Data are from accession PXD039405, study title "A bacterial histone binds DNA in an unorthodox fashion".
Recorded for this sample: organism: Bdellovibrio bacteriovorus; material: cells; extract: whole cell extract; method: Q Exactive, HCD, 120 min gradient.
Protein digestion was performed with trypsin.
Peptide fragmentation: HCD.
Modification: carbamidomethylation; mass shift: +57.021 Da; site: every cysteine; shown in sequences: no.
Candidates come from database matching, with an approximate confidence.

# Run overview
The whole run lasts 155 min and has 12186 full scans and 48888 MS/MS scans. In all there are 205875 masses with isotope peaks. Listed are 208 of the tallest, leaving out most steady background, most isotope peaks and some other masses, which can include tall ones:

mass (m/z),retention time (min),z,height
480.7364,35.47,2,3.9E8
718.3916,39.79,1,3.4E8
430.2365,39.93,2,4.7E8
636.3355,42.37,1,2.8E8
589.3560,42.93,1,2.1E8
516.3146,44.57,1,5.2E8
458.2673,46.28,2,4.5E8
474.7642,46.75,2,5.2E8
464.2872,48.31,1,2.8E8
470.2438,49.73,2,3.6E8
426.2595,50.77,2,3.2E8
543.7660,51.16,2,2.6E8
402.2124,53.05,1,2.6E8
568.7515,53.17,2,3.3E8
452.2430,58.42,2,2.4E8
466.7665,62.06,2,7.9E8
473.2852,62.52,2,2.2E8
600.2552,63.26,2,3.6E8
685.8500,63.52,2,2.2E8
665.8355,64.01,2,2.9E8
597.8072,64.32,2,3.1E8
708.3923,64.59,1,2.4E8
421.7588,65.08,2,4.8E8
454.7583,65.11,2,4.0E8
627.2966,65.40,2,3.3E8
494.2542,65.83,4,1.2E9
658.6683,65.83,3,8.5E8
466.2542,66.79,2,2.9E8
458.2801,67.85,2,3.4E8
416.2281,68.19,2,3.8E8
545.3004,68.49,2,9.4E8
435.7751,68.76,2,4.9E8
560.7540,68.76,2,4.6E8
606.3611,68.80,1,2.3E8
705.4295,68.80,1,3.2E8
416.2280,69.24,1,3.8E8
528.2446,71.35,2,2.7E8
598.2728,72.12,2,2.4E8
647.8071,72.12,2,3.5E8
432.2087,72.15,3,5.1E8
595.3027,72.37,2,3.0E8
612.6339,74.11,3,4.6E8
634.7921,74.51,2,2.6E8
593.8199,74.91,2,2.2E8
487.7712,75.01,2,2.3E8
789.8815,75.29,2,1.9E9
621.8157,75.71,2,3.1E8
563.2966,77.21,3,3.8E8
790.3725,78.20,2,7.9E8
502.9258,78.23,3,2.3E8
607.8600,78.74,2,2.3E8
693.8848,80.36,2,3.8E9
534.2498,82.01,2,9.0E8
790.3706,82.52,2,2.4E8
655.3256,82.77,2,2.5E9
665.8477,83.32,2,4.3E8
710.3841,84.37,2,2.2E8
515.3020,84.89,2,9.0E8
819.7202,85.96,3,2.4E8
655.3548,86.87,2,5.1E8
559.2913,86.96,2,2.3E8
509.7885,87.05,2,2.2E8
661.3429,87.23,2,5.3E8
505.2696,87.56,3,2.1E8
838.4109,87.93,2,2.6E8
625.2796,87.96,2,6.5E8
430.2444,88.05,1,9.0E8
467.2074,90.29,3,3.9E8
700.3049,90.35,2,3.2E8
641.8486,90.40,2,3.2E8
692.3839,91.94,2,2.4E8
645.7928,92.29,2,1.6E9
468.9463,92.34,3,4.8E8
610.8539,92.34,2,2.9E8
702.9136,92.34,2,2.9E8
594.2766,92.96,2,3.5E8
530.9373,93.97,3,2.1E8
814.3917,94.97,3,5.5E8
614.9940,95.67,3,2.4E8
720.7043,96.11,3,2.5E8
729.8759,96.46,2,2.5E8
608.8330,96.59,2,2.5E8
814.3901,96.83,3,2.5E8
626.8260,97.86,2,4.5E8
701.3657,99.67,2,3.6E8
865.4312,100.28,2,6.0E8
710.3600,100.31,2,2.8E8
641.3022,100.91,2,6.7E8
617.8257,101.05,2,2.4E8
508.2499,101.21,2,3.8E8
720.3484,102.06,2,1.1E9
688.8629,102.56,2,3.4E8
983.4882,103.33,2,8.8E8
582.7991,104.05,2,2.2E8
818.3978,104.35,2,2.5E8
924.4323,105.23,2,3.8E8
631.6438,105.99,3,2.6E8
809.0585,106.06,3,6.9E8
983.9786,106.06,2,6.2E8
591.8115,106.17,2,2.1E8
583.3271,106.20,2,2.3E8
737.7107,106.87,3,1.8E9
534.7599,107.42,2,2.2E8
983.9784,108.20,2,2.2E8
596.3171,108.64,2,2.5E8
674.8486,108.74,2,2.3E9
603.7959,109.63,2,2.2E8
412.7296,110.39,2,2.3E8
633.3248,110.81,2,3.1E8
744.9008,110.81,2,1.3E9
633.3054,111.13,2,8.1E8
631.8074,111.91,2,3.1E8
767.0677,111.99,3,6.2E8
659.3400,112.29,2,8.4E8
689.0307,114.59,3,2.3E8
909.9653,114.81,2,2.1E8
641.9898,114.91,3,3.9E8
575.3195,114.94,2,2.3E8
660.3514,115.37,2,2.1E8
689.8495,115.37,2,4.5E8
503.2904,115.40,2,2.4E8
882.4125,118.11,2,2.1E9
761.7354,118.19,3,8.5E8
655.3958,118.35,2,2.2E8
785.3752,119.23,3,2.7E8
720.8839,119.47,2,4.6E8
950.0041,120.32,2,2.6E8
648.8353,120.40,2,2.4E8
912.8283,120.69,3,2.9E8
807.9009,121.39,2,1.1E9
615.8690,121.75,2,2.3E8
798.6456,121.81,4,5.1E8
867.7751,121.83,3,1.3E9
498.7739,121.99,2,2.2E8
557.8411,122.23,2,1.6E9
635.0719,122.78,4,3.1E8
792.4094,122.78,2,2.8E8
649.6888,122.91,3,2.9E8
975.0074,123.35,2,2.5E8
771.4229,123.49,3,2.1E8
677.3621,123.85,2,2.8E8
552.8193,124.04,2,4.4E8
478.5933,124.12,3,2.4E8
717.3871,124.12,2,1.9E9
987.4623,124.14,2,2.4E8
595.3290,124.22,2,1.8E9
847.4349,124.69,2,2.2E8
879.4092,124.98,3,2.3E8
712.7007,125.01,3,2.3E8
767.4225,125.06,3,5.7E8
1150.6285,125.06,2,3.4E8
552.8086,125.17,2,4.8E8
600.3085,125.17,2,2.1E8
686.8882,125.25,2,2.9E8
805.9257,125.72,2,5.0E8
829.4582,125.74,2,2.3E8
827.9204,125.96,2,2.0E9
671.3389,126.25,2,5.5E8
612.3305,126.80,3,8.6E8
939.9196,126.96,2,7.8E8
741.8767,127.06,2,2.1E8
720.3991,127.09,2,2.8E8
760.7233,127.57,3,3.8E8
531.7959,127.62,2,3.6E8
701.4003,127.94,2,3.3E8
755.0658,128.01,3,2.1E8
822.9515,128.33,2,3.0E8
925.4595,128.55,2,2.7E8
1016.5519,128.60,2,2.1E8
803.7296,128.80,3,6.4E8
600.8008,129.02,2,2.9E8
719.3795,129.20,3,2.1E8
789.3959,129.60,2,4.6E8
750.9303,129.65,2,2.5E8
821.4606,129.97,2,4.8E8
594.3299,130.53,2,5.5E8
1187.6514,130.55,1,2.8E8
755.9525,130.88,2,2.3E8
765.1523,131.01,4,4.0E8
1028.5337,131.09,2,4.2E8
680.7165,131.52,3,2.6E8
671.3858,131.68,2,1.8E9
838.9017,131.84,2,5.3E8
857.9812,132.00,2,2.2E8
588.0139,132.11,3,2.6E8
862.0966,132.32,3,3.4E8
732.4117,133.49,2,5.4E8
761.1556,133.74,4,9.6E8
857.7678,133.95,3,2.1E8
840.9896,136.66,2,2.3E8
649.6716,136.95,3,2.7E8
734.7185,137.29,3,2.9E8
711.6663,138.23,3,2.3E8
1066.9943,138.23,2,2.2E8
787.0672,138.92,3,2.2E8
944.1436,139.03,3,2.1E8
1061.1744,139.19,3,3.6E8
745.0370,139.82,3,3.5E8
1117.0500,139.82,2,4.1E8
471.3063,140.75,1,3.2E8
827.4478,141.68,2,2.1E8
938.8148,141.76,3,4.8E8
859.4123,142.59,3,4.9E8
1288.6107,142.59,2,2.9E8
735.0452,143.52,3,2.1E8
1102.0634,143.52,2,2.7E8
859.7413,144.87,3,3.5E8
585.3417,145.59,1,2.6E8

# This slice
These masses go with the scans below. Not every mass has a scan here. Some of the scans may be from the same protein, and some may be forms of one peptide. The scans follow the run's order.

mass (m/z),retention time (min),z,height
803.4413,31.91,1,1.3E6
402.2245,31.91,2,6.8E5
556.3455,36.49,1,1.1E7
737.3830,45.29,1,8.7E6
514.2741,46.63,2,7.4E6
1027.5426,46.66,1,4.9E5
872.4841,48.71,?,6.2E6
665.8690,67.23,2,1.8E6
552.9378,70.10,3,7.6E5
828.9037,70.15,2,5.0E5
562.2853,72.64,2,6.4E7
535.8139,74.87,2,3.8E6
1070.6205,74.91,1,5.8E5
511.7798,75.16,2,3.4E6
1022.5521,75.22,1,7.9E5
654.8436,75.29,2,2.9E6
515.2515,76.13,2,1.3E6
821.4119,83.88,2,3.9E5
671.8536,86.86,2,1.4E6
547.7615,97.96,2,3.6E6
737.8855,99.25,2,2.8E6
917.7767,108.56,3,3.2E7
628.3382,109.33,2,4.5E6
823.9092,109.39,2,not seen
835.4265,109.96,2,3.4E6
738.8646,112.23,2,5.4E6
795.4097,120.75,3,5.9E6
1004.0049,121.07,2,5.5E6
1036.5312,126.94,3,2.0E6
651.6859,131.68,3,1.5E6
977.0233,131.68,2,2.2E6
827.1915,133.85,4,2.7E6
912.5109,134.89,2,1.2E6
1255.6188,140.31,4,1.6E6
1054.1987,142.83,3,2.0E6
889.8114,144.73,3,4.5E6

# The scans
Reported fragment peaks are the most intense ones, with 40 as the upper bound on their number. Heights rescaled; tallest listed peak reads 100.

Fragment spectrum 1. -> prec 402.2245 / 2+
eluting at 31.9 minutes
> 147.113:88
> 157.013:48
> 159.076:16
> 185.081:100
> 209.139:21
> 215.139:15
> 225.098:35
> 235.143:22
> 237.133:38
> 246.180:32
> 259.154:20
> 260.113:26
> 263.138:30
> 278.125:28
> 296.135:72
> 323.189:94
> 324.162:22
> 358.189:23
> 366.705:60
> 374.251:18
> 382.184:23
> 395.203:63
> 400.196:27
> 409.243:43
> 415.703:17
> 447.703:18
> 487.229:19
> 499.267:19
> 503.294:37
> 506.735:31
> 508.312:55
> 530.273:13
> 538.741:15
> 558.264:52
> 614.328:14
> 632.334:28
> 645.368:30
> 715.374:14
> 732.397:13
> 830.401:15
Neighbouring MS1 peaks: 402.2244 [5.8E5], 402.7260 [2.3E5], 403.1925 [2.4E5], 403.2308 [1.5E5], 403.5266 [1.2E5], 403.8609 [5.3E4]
Candidates:
#1 ASHVYVK (99%)
Source protein: Bifunctional protein FolD (folD, Q6MI74)
Interpreted peaks: 147.113 (y1), 159.076 (b2), 209.139 (int HV-CO), 225.098 (int SH), 235.143 (int VY-CO), 237.133 (int HV), 246.180 (y2), 263.138 (int VY), 278.125 (b3-H2O), 296.135 (b3), 323.189 (y5++), 358.189 (y6-NH3++), 366.705 (y6++), 395.203 (b4), 400.196 (int HVY), 409.243 (y3), 487.229 (int SHVY), 499.267 (int HVYV), 508.312 (y4), 530.273 (a5), 558.264 (b5), 645.368 (y5), 715.374 (y6-NH3), 732.397 (y6)

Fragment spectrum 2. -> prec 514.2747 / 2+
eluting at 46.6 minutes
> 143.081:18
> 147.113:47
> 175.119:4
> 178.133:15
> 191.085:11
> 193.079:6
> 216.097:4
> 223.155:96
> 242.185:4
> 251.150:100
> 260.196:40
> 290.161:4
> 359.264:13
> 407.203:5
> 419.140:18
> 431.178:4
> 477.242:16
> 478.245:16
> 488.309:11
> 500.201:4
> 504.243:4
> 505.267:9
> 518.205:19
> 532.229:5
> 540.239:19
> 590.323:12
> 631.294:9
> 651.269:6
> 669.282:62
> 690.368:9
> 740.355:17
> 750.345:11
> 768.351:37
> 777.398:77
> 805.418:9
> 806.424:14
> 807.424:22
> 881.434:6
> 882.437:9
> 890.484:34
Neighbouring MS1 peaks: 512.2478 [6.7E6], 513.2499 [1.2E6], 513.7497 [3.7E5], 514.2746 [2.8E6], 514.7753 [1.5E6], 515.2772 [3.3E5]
Candidates:
#1 HLSSDEVLK (99%)
Source protein: Bifunctional protein FolD (folD, Q6MI74)
Interpreted peaks: 147.113 (y1), 223.155 (a2), 242.185 (y2-H2O), 251.150 (b2), 260.196 (y2), 359.264 (y3), 407.203 (b4-H2O), 419.140 (int SSDE), 431.178 (int SDEV), 488.309 (y4), 505.267 (precursor-H2O++), 540.239 (b5), 651.269 (b6-H2O), 669.282 (b6), 690.368 (y6), 740.355 (a7), 750.345 (b7-H2O), 768.351 (b7), 777.398 (y7), 881.434 (b8), 890.484 (y8)

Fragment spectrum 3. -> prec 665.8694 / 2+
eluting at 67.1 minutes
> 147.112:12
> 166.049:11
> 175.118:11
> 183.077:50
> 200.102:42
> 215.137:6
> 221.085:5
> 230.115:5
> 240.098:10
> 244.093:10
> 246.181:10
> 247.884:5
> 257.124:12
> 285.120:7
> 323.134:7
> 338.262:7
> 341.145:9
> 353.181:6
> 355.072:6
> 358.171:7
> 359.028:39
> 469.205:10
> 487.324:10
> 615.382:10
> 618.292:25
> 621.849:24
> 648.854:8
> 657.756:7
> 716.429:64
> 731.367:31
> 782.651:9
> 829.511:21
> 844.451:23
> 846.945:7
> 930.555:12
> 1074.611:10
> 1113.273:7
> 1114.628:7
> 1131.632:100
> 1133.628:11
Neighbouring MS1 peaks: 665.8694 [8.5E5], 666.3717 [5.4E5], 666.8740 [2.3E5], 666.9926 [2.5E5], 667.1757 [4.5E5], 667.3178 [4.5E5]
Candidates:
#1 AQGGSTITQQLVK (99%)
Source protein: Penicillin-binding protein 1B (mrcB, Q6MI27)
Interpreted peaks: 147.112 (y1), 183.077 (b2-NH3), 200.102 (b2), 215.137 (int TI), 230.115 (int TQ), 240.098 (b3-NH3), 246.181 (y2), 257.124 (b3), 358.171 (int TQQ), 487.324 (y4), 615.382 (y5), 716.429 (y6), 829.511 (y7), 930.555 (y8), 1074.611 (y10), 1131.632 (y11)

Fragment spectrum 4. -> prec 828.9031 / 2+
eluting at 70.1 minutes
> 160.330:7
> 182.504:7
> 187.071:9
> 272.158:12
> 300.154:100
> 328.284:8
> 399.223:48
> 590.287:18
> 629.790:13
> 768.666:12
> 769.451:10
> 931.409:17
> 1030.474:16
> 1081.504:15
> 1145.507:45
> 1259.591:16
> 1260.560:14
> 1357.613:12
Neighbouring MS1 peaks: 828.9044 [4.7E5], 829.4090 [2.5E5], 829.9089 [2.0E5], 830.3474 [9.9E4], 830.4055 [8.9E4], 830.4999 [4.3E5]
Candidates:
#1 DAIVIDVGM(ox)HGSGQGGK (90%)
Source protein: Bifunctional protein FolD (folD, Q6MI74)
Interpreted peaks: 187.071 (b2), 272.158 (a3), 300.154 (b3), 399.223 (b4), 590.287 (y7), 629.790 (y13++), 931.409 (y10), 1030.474 (y11), 1081.504 (y12-CH4SO), 1145.507 (y12)

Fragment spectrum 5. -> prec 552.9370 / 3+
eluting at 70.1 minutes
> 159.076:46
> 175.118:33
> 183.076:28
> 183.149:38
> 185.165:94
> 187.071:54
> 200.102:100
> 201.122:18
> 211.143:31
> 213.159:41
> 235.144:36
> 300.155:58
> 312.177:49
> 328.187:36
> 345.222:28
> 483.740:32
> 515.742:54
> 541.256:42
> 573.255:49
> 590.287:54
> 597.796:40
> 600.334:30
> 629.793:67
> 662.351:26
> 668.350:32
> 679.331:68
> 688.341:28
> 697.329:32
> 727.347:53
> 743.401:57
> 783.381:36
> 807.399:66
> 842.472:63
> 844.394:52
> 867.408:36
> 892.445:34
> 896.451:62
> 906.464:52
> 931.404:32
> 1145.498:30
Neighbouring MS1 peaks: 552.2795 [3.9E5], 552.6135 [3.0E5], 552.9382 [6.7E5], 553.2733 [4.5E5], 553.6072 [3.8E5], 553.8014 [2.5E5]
Same neutral mass as scan 4, at another charge and at about the same time. Shared peaks include scan 4's b2, b3, y7, y10, y12 and y13++.
Candidates:
#1 DAIVIDVGM(ox)HGSGQGGK (99%)
Source protein: Bifunctional protein FolD (folD, Q6MI74)
Interpreted peaks: 159.076 (a2), 187.071 (b2), 300.155 (b3), 328.187 (int VID), 483.740 (y11-CH4SO++), 515.742 (y11++), 541.256 (y12-CH4SO++), 573.255 (y12++), 590.287 (y7), 597.796 (y13-CH4SO++), 629.793 (y13++), 679.331 (y14++), 727.347 (y8), 867.408 (y10-CH4SO), 931.404 (y10), 1145.498 (y12)

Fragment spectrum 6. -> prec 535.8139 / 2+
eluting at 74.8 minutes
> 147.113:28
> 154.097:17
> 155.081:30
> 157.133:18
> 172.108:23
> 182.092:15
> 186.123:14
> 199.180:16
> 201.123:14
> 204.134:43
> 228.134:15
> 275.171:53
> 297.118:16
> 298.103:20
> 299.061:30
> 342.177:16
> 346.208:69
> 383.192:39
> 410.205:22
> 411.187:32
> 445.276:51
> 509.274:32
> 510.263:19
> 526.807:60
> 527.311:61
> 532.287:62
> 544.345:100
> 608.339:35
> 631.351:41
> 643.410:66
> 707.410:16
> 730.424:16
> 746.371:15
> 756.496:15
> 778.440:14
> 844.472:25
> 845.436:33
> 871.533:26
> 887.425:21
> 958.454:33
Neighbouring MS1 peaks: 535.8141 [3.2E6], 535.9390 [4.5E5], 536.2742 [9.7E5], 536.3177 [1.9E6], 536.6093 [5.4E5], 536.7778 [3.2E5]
Candidates:
#1 QADLVVVAAGK (99%)
Source protein: Bifunctional protein FolD (folD, Q6MI74)
Interpreted peaks: 147.113 (y1), 172.108 (a2), 182.092 (b2-H2O), 186.123 (y2-H2O), 204.134 (y2), 275.171 (y3), 297.118 (b3-H2O), 298.103 (b3-NH3), 346.208 (y4), 410.205 (b4-H2O), 411.187 (b4-NH3), 445.276 (y5), 509.274 (b5-H2O), 526.807 (precursor-H2O++), 527.311 (precursor-H2O++ isotope), 544.345 (y6), 608.339 (b6-H2O), 643.410 (y7), 707.410 (b7-H2O), 756.496 (y8), 778.440 (b8-H2O)

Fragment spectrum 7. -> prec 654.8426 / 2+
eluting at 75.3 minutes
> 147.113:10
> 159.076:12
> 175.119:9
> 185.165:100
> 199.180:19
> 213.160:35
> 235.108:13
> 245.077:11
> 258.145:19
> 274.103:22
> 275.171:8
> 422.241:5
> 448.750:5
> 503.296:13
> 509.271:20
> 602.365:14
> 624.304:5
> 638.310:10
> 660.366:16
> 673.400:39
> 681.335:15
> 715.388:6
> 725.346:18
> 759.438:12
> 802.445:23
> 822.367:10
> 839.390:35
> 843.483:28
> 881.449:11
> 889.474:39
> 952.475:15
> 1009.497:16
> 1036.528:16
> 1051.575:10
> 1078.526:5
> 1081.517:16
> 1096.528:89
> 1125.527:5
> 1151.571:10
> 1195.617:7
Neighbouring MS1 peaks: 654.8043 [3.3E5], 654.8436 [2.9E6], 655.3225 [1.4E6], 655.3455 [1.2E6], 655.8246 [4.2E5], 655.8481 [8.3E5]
Candidates:
#1 LVSGLNSESFQK (99%)
Source protein: histidine kinase (Bd3126, Q6MIM8)
Interpreted peaks: 147.113 (y1), 185.165 (a2), 213.160 (b2), 235.108 (int SF), 258.145 (y2-NH3), 275.171 (y2), 422.241 (y3), 509.271 (y4), 638.310 (y5), 725.346 (y6), 822.367 (y7-NH3), 839.390 (y7), 952.475 (y8), 1009.497 (y9), 1078.526 (y10-H2O), 1096.528 (y10)
Probable second peptide in the scan: SADFSEAVQTVR, 2+, precursor 655.32. Ions: 159.076 (b2), 175.119 (y1), 274.103 (b3), 503.296 (y4), 602.365 (y5), 673.400 (y6), 802.445 (y7), 889.474 (y8), 1151.571 (y10)

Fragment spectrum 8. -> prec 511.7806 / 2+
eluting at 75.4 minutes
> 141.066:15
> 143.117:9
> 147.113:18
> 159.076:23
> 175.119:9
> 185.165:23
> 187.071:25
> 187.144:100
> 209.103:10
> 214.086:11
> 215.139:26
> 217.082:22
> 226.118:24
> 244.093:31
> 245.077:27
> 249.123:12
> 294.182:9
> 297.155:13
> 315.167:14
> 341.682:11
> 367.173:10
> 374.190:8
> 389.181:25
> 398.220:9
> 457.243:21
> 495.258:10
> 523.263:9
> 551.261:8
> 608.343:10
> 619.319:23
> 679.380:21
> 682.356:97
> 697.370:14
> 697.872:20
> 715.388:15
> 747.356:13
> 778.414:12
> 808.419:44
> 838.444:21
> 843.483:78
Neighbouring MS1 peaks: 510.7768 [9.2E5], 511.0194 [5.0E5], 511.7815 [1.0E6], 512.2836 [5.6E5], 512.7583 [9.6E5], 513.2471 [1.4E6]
Candidates:
#1 TLEALNAYK (99%)
Source protein: Penicillin-binding protein 1B (mrcB, Q6MI27)
Interpreted peaks: 147.113 (y1), 187.144 (a2), 215.139 (b2), 495.258 (y4), 608.343 (y5), 679.380 (y6), 808.419 (y7)
Probable second peptide in the scan: GEGVPQYFK, 2+, precursor 512.76. Ions: 187.071 (b2), 244.093 (b3), 294.182 (y2), 457.243 (y3), 682.356 (y5), 838.444 (y7)

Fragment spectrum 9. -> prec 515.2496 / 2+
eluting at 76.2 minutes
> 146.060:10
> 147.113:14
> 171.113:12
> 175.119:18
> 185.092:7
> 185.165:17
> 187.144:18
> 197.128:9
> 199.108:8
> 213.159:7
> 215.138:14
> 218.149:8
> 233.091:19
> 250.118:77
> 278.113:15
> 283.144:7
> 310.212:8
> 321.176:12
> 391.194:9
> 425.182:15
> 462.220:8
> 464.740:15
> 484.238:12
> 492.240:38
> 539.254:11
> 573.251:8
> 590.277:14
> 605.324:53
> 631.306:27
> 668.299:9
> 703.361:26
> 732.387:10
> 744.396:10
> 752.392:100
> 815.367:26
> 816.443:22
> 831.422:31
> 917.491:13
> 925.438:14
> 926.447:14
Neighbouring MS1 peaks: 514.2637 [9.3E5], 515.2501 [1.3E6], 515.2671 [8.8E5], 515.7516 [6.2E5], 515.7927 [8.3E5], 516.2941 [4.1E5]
Candidates:
#1 NYFLTSER (90%)
Source protein: Penicillin-binding protein 1B (mrcB, Q6MI27)
Interpreted peaks: 175.119 (y1), 187.144 (int LT-CO), 197.128 (int LT-H2O), 215.138 (int LT), 250.118 (a2), 278.113 (b2), 391.194 (y3), 425.182 (b3), 492.240 (y4), 605.324 (y5), 752.392 (y6)

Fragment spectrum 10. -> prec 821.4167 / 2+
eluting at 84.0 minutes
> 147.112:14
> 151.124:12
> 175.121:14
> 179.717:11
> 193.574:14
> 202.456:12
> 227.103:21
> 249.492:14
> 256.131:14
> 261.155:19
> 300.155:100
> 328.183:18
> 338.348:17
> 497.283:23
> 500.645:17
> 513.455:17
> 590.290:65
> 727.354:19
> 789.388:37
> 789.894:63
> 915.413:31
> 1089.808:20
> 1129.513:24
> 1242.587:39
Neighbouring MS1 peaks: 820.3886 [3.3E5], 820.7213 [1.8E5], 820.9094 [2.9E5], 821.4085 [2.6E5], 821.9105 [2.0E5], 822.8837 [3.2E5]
Candidates:
#1 DAIVIDVGMHGSGQGGK at M+1 (90%)
Source protein: Bifunctional protein FolD (folD, Q6MI74)
Interpreted peaks: 147.112 (y1), 261.155 (y3), 300.155 (b3), 590.290 (y7), 727.354 (y8), 915.413 (y10), 1129.513 (y12), 1242.587 (y13)

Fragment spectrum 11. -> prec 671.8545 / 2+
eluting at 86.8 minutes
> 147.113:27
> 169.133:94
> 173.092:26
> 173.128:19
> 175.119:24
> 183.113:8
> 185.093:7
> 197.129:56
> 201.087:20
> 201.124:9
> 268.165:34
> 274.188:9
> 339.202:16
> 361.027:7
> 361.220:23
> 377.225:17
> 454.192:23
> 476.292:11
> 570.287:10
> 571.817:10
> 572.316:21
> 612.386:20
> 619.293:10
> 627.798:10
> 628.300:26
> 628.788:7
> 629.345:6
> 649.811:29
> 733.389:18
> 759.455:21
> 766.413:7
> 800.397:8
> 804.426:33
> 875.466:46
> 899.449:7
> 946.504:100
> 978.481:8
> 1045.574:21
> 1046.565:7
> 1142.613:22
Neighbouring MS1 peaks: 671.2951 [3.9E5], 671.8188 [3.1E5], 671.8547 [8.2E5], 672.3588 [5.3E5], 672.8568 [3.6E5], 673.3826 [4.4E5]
Candidates:
#1 AEPVAAAEQVMVK (99%)
Source protein: histidine kinase (Bd3126, Q6MIM8)
Interpreted peaks: 147.113 (y1), 173.092 (a2), 201.087 (b2), 268.165 (int PVA), 339.202 (int PVAA), 377.225 (y3), 476.292 (y4), 571.817 (y11++), 733.389 (y6), 804.426 (y7), 875.466 (y8), 946.504 (y9), 1045.574 (y10), 1142.613 (y11)

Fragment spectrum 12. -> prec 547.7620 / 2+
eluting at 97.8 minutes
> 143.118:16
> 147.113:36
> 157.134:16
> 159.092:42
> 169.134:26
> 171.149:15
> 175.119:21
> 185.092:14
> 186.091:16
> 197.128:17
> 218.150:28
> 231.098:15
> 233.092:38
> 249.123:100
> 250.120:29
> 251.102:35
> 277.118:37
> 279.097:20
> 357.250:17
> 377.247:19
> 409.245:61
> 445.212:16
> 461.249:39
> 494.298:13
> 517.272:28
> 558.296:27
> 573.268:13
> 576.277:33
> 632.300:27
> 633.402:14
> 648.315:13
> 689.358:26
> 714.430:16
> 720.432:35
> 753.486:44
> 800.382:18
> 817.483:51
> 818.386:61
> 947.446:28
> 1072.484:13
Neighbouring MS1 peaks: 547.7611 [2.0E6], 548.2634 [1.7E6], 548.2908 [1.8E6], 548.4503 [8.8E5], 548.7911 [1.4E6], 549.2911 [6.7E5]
Candidates:
#1 FEELDGWAK (99%)
Source protein: Bifunctional protein FolD (folD, Q6MI74)
Interpreted peaks: 147.113 (y1), 159.092 (Imm-W), 218.150 (y2), 249.123 (a2), 277.118 (b2), 461.249 (y4), 576.277 (y5), 689.358 (y6), 947.446 (y8)

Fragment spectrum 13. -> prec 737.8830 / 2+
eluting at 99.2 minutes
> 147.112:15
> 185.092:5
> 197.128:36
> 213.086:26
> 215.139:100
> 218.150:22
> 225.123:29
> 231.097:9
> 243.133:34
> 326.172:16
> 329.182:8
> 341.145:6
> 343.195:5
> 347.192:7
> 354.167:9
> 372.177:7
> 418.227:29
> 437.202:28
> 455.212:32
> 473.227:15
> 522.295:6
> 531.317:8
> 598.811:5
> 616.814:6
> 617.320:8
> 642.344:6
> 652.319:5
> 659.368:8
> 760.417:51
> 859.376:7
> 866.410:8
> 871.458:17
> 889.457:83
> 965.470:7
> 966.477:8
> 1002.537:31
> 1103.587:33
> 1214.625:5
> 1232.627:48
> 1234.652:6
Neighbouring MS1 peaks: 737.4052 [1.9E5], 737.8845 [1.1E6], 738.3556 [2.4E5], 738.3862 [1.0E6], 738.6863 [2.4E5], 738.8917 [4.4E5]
Candidates:
#1 EIETLETQLAEAK (99%)
Source protein: histidine kinase (Bd3126, Q6MIM8)
Interpreted peaks: 147.112 (y1), 213.086 (int ET-H2O), 215.139 (a2), 218.150 (y2), 225.123 (b2-H2O), 231.097 (int ET), 243.133 (b2), 329.182 (y3-H2O), 343.195 (int TQL), 347.192 (y3), 354.167 (b3-H2O), 372.177 (b3), 418.227 (y4), 455.212 (b4-H2O), 473.227 (b4), 531.317 (y5), 616.814 (y11++), 617.320 (y11++ isotope), 642.344 (y6-NH3), 659.368 (y6), 760.417 (y7), 871.458 (y8-H2O), 889.457 (y8), 1002.537 (y9), 1103.587 (y10), 1214.625 (y11-H2O), 1232.627 (y11)

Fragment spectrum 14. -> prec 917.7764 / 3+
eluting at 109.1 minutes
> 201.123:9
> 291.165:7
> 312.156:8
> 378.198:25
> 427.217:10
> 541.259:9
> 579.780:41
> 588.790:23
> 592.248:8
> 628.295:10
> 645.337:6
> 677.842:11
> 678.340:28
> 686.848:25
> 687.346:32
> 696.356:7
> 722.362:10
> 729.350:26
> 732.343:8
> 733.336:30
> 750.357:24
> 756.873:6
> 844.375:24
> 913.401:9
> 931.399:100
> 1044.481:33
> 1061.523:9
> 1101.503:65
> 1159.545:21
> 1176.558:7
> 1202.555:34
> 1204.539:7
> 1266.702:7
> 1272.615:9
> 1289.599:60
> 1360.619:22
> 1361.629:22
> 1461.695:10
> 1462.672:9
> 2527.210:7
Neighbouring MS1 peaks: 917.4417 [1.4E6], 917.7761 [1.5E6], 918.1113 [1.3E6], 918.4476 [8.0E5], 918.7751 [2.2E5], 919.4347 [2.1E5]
Candidates: unknown

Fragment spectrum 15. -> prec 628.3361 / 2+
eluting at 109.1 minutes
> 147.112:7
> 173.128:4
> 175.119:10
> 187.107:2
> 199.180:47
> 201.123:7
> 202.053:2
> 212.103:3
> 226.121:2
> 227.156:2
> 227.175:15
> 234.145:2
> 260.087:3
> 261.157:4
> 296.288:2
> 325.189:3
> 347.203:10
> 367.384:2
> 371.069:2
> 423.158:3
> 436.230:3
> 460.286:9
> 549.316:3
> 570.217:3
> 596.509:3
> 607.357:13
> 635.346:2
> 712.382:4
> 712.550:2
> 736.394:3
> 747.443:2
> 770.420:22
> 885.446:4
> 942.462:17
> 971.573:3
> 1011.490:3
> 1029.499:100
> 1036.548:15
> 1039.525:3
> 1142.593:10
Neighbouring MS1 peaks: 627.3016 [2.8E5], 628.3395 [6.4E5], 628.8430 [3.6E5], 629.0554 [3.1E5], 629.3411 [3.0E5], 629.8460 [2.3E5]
Candidates:
#1 LLSGDYFIATR (99%)
Source protein: Penicillin-binding protein 1B (mrcB, Q6MI27)
Interpreted peaks: 173.128 (int LS-CO), 175.119 (y1), 199.180 (a2), 201.123 (int LS), 227.175 (b2), 260.087 (int SGD), 261.157 (int FI), 347.203 (y3), 460.286 (y4), 607.357 (y5), 770.420 (y6), 885.446 (y7), 942.462 (y8), 1011.490 (y9-H2O), 1029.499 (y9), 1142.593 (y10)

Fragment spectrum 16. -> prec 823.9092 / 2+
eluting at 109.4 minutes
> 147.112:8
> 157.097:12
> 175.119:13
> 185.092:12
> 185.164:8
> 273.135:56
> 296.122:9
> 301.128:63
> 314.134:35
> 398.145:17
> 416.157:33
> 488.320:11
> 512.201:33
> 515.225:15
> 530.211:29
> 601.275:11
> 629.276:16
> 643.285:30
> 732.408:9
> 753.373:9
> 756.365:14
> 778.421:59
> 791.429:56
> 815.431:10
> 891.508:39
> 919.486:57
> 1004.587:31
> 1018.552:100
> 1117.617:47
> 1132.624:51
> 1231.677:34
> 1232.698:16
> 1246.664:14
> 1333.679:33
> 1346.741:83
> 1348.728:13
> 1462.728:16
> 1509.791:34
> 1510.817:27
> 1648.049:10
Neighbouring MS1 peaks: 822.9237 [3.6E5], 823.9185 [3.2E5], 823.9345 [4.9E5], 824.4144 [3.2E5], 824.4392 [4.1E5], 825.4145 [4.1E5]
Candidates:
#1 SPESEVVQSTDSILR (90%)
Source protein: histidine kinase (Bd3126, Q6MIM8)
Interpreted peaks: 157.097 (a2), 175.119 (y1), 185.092 (b2), 296.122 (b3-H2O), 314.134 (b3), 488.320 (y4), 512.201 (b5-H2O), 530.211 (b5), 629.276 (b6), 791.429 (y7), 919.486 (y8), 1018.552 (y9), 1117.617 (y10), 1246.664 (y11), 1333.679 (y12), 1462.728 (y13)

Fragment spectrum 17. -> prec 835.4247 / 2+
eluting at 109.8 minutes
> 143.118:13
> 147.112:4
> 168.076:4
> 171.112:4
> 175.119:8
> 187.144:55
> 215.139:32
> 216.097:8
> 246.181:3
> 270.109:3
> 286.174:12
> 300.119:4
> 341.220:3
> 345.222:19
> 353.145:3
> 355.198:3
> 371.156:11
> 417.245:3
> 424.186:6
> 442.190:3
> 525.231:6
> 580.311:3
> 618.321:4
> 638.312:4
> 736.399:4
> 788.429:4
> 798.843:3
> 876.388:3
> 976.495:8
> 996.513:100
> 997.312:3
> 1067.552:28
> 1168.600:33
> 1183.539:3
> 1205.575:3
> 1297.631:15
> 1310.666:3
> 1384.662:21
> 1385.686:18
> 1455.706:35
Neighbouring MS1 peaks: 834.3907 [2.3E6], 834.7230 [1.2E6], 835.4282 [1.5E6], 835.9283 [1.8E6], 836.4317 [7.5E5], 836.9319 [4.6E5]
Candidates:
#1 TIASETAPYYLDAVR (70%)
#2 TLASETAPYYLDAVR (25%)
Mass alone cannot separate the I and L versions.
Source protein: Penicillin-binding protein 1B (mrcB, Q6MI27)
Interpreted peaks for the leading candidate: 143.118 (int AV-CO), 171.112 (int AV), 175.119 (y1), 187.144 (a2), 215.139 (b2), 286.174 (b3), 345.222 (y3), 355.198 (b4-H2O), 424.186 (int PYY), 736.399 (y6), 996.513 (y8), 1067.552 (y9), 1168.600 (y10), 1297.631 (y11), 1384.662 (y12), 1455.706 (y13)

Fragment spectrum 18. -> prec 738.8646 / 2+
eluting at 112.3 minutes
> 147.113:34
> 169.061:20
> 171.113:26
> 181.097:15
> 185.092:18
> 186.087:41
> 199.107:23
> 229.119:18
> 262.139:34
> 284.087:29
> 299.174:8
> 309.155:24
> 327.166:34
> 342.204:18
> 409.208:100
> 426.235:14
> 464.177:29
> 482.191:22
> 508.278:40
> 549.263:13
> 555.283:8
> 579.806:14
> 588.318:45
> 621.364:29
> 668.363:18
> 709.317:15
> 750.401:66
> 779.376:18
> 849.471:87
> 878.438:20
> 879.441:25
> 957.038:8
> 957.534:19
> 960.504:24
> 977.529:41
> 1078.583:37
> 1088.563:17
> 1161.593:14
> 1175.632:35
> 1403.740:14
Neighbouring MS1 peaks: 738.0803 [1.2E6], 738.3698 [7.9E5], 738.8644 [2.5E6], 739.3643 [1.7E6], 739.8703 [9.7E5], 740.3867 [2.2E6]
Candidates:
#1 EGDPTQVELVFDK (99%)
Source protein: Penicillin-binding protein 1B (mrcB, Q6MI27)
Interpreted peaks: 147.113 (y1), 169.061 (b2-H2O), 171.113 (int PT-CO), 181.097 (int PT-H2O), 199.107 (int PT), 229.119 (int VE), 262.139 (y2), 284.087 (b3-H2O), 309.155 (int PTQ-H2O), 327.166 (int PTQ), 342.204 (int VEL), 409.208 (y3), 426.235 (int PTQV), 482.191 (b5-H2O), 508.278 (y4), 579.806 (y10-NH3++), 588.318 (y10++), 621.364 (y5), 668.363 (int PTQVEL), 709.317 (b7-H2O), 750.401 (y6), 849.471 (y7), 960.504 (y8-NH3), 977.529 (y8), 1078.583 (y9), 1175.632 (y10)

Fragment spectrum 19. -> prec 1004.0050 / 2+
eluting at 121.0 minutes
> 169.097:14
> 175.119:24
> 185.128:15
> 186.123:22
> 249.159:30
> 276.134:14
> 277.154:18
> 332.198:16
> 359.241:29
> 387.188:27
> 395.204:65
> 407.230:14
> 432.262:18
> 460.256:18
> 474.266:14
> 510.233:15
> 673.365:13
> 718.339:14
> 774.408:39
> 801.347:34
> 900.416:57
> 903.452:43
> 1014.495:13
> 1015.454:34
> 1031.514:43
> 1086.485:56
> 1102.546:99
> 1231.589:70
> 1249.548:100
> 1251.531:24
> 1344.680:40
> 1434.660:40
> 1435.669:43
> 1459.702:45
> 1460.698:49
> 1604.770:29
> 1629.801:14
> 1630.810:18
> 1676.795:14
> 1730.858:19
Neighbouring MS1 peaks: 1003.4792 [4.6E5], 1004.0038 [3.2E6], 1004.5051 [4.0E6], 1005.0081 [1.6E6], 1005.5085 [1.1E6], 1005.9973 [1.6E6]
Candidates:
#1 IYTGLDLEAQETAQDALR (99%)
Source protein: Penicillin-binding protein 1B (mrcB, Q6MI27)
Interpreted peaks: 175.119 (y1), 185.128 (int AL), 249.159 (a2), 277.154 (b2), 359.241 (y3), 387.188 (int TGLD), 474.266 (y4), 673.365 (y6), 774.408 (y7), 903.452 (y8), 1014.495 (y9-NH3), 1031.514 (y9), 1102.546 (y10), 1231.589 (y11), 1344.680 (y12), 1459.702 (y13), 1460.698 (y13 isotope), 1629.801 (y15), 1630.810 (y15 isotope), 1730.858 (y16)

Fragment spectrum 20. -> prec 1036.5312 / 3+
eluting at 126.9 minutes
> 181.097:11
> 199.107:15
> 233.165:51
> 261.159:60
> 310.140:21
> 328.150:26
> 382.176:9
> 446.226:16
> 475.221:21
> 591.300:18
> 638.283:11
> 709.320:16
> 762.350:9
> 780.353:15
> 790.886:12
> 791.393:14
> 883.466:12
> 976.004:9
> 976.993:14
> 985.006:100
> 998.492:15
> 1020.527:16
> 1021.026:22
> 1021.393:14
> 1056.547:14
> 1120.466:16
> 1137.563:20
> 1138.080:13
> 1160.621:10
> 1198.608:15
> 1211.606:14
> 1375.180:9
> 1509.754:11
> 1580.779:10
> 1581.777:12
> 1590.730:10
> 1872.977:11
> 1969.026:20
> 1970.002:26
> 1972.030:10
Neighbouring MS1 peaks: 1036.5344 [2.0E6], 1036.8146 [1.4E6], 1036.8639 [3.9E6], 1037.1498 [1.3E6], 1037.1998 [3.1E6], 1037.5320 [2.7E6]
Candidates:
#1 FIVPTEFYAAPPTFQTHSQIQISDIEK (90%)
Source protein: Penicillin-binding protein 1B (mrcB, Q6MI27)
Interpreted peaks: 181.097 (int PT-H2O), 199.107 (int PT), 233.165 (a2), 261.159 (b2), 310.140 (int PTE-H2O), 328.150 (int PTE), 382.176 (int FYA), 475.221 (int PTEF), 591.300 (y5), 638.283 (int PTEFY), 709.320 (int PTEFYA), 976.004 (y17-H2O++), 985.006 (y17++), 1020.527 (y18++), 1021.026 (y18++ isotope), 1056.547 (y9-NH3), 1137.563 (y20++), 1160.621 (y10), 1509.754 (y13-NH3), 1581.777 (b14), 1969.026 (y17)

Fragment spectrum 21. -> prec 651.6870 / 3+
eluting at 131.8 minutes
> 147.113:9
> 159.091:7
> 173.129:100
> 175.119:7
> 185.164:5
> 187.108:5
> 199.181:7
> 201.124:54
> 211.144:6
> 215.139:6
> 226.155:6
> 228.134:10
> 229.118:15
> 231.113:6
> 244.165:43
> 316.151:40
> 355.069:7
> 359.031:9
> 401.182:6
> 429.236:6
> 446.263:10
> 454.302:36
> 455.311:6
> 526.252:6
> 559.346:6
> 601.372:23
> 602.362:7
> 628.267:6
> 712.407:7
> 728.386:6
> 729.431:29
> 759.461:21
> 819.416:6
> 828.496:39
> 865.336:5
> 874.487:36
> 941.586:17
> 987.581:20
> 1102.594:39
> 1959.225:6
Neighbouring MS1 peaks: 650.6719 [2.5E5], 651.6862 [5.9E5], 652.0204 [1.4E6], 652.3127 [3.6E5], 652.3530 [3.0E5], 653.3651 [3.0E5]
Candidates:
#1 LNNDNGVDGILVQFPLPK (99%)
Source protein: Bifunctional protein FolD (folD, Q6MI74)
Interpreted peaks: 147.113 (y1), 226.155 (y2-H2O), 228.134 (b2), 244.165 (y2), 454.302 (y4), 601.372 (y5), 628.267 (b6), 712.407 (y6-NH3), 729.431 (y6), 828.496 (y7), 941.586 (y8)
Probable second peptide in the scan: SLDLDSIIAEVK, 2+, precursor 651.86. Ions: 201.124 (b2), 316.151 (b3), 429.236 (b4), 446.263 (y4), 559.346 (y5), 759.461 (y7), 874.487 (y8), 1102.594 (y10)

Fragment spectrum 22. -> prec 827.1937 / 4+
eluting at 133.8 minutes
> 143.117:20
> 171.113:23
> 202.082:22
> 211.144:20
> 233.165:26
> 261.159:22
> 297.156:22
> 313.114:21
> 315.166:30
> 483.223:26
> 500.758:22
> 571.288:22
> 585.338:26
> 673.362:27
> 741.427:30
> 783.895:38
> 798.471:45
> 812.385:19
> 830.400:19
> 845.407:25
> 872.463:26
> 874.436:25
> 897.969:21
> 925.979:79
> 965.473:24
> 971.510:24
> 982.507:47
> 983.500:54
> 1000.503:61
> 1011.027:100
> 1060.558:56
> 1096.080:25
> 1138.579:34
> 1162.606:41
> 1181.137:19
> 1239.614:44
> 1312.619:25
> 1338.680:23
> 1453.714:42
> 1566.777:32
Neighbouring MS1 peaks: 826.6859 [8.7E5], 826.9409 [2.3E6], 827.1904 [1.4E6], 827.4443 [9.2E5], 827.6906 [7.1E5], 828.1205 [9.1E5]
Candidates:
#1 NSLNAATASLGLAVGLGNIIDVTHEMGVTSHLK at M+2 (99%)
Source protein: Penicillin-binding protein 1B (mrcB, Q6MI27)
Interpreted peaks: 143.117 (int LG-CO), 171.113 (int LG), 202.082 (b2), 297.156 (b3-H2O), 315.166 (b3), 483.223 (b5-NH3), 571.288 (b6), 585.338 (y5), 741.427 (y7), 783.895 (y14++), 812.385 (b9-H2O), 830.400 (b9), 872.463 (y8), 925.979 (y17++), 982.507 (y18++), 983.500 (y9-H2O), 1000.503 (b11), 1011.027 (y19++), 1060.558 (y20++), 1096.080 (y21++), 1138.579 (y10), 1181.137 (y23++), 1239.614 (y11), 1338.680 (y12), 1453.714 (y13), 1566.777 (y14)

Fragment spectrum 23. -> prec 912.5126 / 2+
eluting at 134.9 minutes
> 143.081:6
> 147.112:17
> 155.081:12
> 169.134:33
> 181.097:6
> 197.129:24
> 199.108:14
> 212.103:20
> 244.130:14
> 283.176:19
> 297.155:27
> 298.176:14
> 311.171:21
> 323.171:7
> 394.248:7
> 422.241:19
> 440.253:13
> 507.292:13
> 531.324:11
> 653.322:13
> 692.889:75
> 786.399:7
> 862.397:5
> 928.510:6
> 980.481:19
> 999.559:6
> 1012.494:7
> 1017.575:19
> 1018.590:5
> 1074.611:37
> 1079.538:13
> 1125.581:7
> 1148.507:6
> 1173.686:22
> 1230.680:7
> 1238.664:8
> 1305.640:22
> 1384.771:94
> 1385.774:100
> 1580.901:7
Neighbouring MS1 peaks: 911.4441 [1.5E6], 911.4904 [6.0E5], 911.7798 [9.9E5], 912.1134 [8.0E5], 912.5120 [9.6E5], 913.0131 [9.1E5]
Candidates:
#1 AATPVPGGVGPMTIAMLLK (90%)
Source protein: Bifunctional protein FolD (folD, Q6MI74)
Interpreted peaks: 143.081 (b2), 147.112 (y1), 155.081 (int PG), 169.134 (int PV-CO), 181.097 (int TP-H2O), 197.129 (int PV), 199.108 (int TP), 212.103 (int PGG), 244.130 (b3), 298.176 (int TPV), 311.171 (int VPGG), 323.171 (b4-H2O), 422.241 (b5-H2O), 440.253 (b5), 507.292 (int PVPGGV), 692.889 (y14++), 999.559 (y9-H2O), 1017.575 (y9), 1074.611 (y10), 1173.686 (y11), 1230.680 (y12), 1384.771 (y14), 1385.774 (y14 isotope), 1580.901 (y16)

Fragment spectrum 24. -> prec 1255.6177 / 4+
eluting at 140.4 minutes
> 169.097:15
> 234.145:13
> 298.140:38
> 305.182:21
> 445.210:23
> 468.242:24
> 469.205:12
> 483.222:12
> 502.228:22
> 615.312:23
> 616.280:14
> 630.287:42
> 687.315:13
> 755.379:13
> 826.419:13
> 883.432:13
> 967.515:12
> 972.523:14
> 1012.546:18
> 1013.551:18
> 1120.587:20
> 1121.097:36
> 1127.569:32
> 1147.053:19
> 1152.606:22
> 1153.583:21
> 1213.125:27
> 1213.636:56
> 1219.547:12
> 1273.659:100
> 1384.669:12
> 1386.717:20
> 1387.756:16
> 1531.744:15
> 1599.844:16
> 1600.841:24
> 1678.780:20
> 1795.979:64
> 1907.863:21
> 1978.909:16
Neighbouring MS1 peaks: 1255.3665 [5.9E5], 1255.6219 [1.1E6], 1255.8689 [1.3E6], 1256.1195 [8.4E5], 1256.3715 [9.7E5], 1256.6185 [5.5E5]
Candidates: not identified

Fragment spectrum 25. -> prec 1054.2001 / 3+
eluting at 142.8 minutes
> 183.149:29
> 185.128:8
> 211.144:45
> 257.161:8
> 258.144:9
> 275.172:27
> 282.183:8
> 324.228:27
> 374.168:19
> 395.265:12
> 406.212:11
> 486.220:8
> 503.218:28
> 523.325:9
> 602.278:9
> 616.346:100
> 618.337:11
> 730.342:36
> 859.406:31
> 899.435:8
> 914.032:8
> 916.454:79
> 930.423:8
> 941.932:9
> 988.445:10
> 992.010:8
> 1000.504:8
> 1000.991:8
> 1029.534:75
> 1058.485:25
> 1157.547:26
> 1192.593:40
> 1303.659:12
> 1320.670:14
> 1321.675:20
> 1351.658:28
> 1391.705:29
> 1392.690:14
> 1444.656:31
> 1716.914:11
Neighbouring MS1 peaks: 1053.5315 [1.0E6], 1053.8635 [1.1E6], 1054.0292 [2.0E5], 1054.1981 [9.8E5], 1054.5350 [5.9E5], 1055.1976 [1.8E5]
Candidates:
#1 GAPFEEVQEAVSEAPLLAQYIGNEPLMQK at M+2 (90%)
Source protein: Penicillin-binding protein 1B (mrcB, Q6MI27)
Interpreted peaks: 183.149 (int PL-CO), 185.128 (int LA), 211.144 (int PL), 257.161 (y2-H2O), 258.144 (y2-NH3), 275.172 (y2), 282.183 (int APL), 324.228 (int PLL), 374.168 (int PFE), 395.265 (int APLL), 406.212 (y3), 486.220 (int EEVQ), 503.218 (int PFEE), 523.325 (int PLLAQ), 602.278 (int PFEEV), 616.346 (y5), 730.342 (b7), 899.435 (y8-NH3), 916.454 (y8), 1029.534 (y9), 1058.485 (b10), 1157.547 (b11), 1192.593 (y10), 1303.659 (y11-NH3), 1320.670 (y11), 1321.675 (y11 isotope), 1391.705 (y12), 1444.656 (b14)

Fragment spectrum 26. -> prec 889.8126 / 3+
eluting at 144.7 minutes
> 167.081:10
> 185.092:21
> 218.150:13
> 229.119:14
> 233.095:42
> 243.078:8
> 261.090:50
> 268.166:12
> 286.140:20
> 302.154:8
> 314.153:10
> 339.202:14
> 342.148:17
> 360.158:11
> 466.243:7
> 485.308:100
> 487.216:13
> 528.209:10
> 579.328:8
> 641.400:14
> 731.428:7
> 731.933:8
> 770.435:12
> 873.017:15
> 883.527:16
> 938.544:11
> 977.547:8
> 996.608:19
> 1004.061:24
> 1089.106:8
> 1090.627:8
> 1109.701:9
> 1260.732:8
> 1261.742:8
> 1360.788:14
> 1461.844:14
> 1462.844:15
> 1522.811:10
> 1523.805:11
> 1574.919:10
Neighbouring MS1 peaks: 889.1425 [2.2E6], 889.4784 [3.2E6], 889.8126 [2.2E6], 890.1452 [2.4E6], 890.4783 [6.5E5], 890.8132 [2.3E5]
Candidates: no reliable match

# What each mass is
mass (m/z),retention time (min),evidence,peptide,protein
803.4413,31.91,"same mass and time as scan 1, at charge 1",ASHVYVK,folD
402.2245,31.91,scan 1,ASHVYVK,folD
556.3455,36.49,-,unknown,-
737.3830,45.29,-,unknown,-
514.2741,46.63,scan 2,HLSSDEVLK,folD
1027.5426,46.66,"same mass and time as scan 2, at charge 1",HLSSDEVLK,folD
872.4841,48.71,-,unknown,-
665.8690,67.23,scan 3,AQGGSTITQQLVK,mrcB
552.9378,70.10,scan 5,DAIVIDVGM(ox)HGSGQGGK,folD
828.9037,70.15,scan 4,DAIVIDVGM(ox)HGSGQGGK,folD
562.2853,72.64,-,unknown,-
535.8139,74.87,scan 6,QADLVVVAAGK,folD
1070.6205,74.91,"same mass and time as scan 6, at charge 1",QADLVVVAAGK,folD
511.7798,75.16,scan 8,TLEALNAYK,mrcB
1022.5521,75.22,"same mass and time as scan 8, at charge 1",TLEALNAYK,mrcB
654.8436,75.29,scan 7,LVSGLNSESFQK,histidine kinase (Q6MIM8)
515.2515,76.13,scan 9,NYFLTSER,mrcB
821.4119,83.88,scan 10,DAIVIDVGMHGSGQGGK at M+1,folD
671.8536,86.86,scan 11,AEPVAAAEQVMVK,histidine kinase (Q6MIM8)
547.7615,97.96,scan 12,FEELDGWAK,folD
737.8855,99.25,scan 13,EIETLETQLAEAK,histidine kinase (Q6MIM8)
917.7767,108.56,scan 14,unknown,-
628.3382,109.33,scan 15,LLSGDYFIATR,mrcB
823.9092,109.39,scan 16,SPESEVVQSTDSILR,histidine kinase (Q6MIM8)
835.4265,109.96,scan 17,TIASETAPYYLDAVR (I or L uncertain),mrcB
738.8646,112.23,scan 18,EGDPTQVELVFDK,mrcB
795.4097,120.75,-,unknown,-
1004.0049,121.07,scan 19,IYTGLDLEAQETAQDALR,mrcB
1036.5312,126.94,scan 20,FIVPTEFYAAPPTFQTHSQIQISDIEK,mrcB
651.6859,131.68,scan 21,LNNDNGVDGILVQFPLPK,folD
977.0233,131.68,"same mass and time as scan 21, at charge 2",LNNDNGVDGILVQFPLPK,folD
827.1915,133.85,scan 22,NSLNAATASLGLAVGLGNIIDVTHEMGVTSHLK at M+2,mrcB
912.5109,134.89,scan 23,AATPVPGGVGPMTIAMLLK,folD
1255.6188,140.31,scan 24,unknown,-
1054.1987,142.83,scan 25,GAPFEEVQEAVSEAPLLAQYIGNEPLMQK at M+2,mrcB
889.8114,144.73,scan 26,unknown,-

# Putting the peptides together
- Scans 1, 2, 4, 5, 6, 10, 12, 21 and 23: 7 peptides of Bifunctional protein FolD (folD, Q6MI74). These scans cover residues 45-51, 85-111, 201-211, 223-239 and 246-273 of its 288 residues.
- Scans 3, 8, 9, 15, 17, 18, 19, 20, 22 and 25: 10 peptides of Penicillin-binding protein 1B (mrcB, Q6MI27). These scans cover residues 67-93, 109-119, 171-199, 247-267, 390-404, 419-436, 561-593 and 763-784 of its 790 residues.
- Scans 7, 11, 13 and 16: 4 peptides of histidine kinase (Bd3126, Q6MIM8). These scans cover residues 61-72, 291-303, 360-374 and 621-633 of its 750 residues.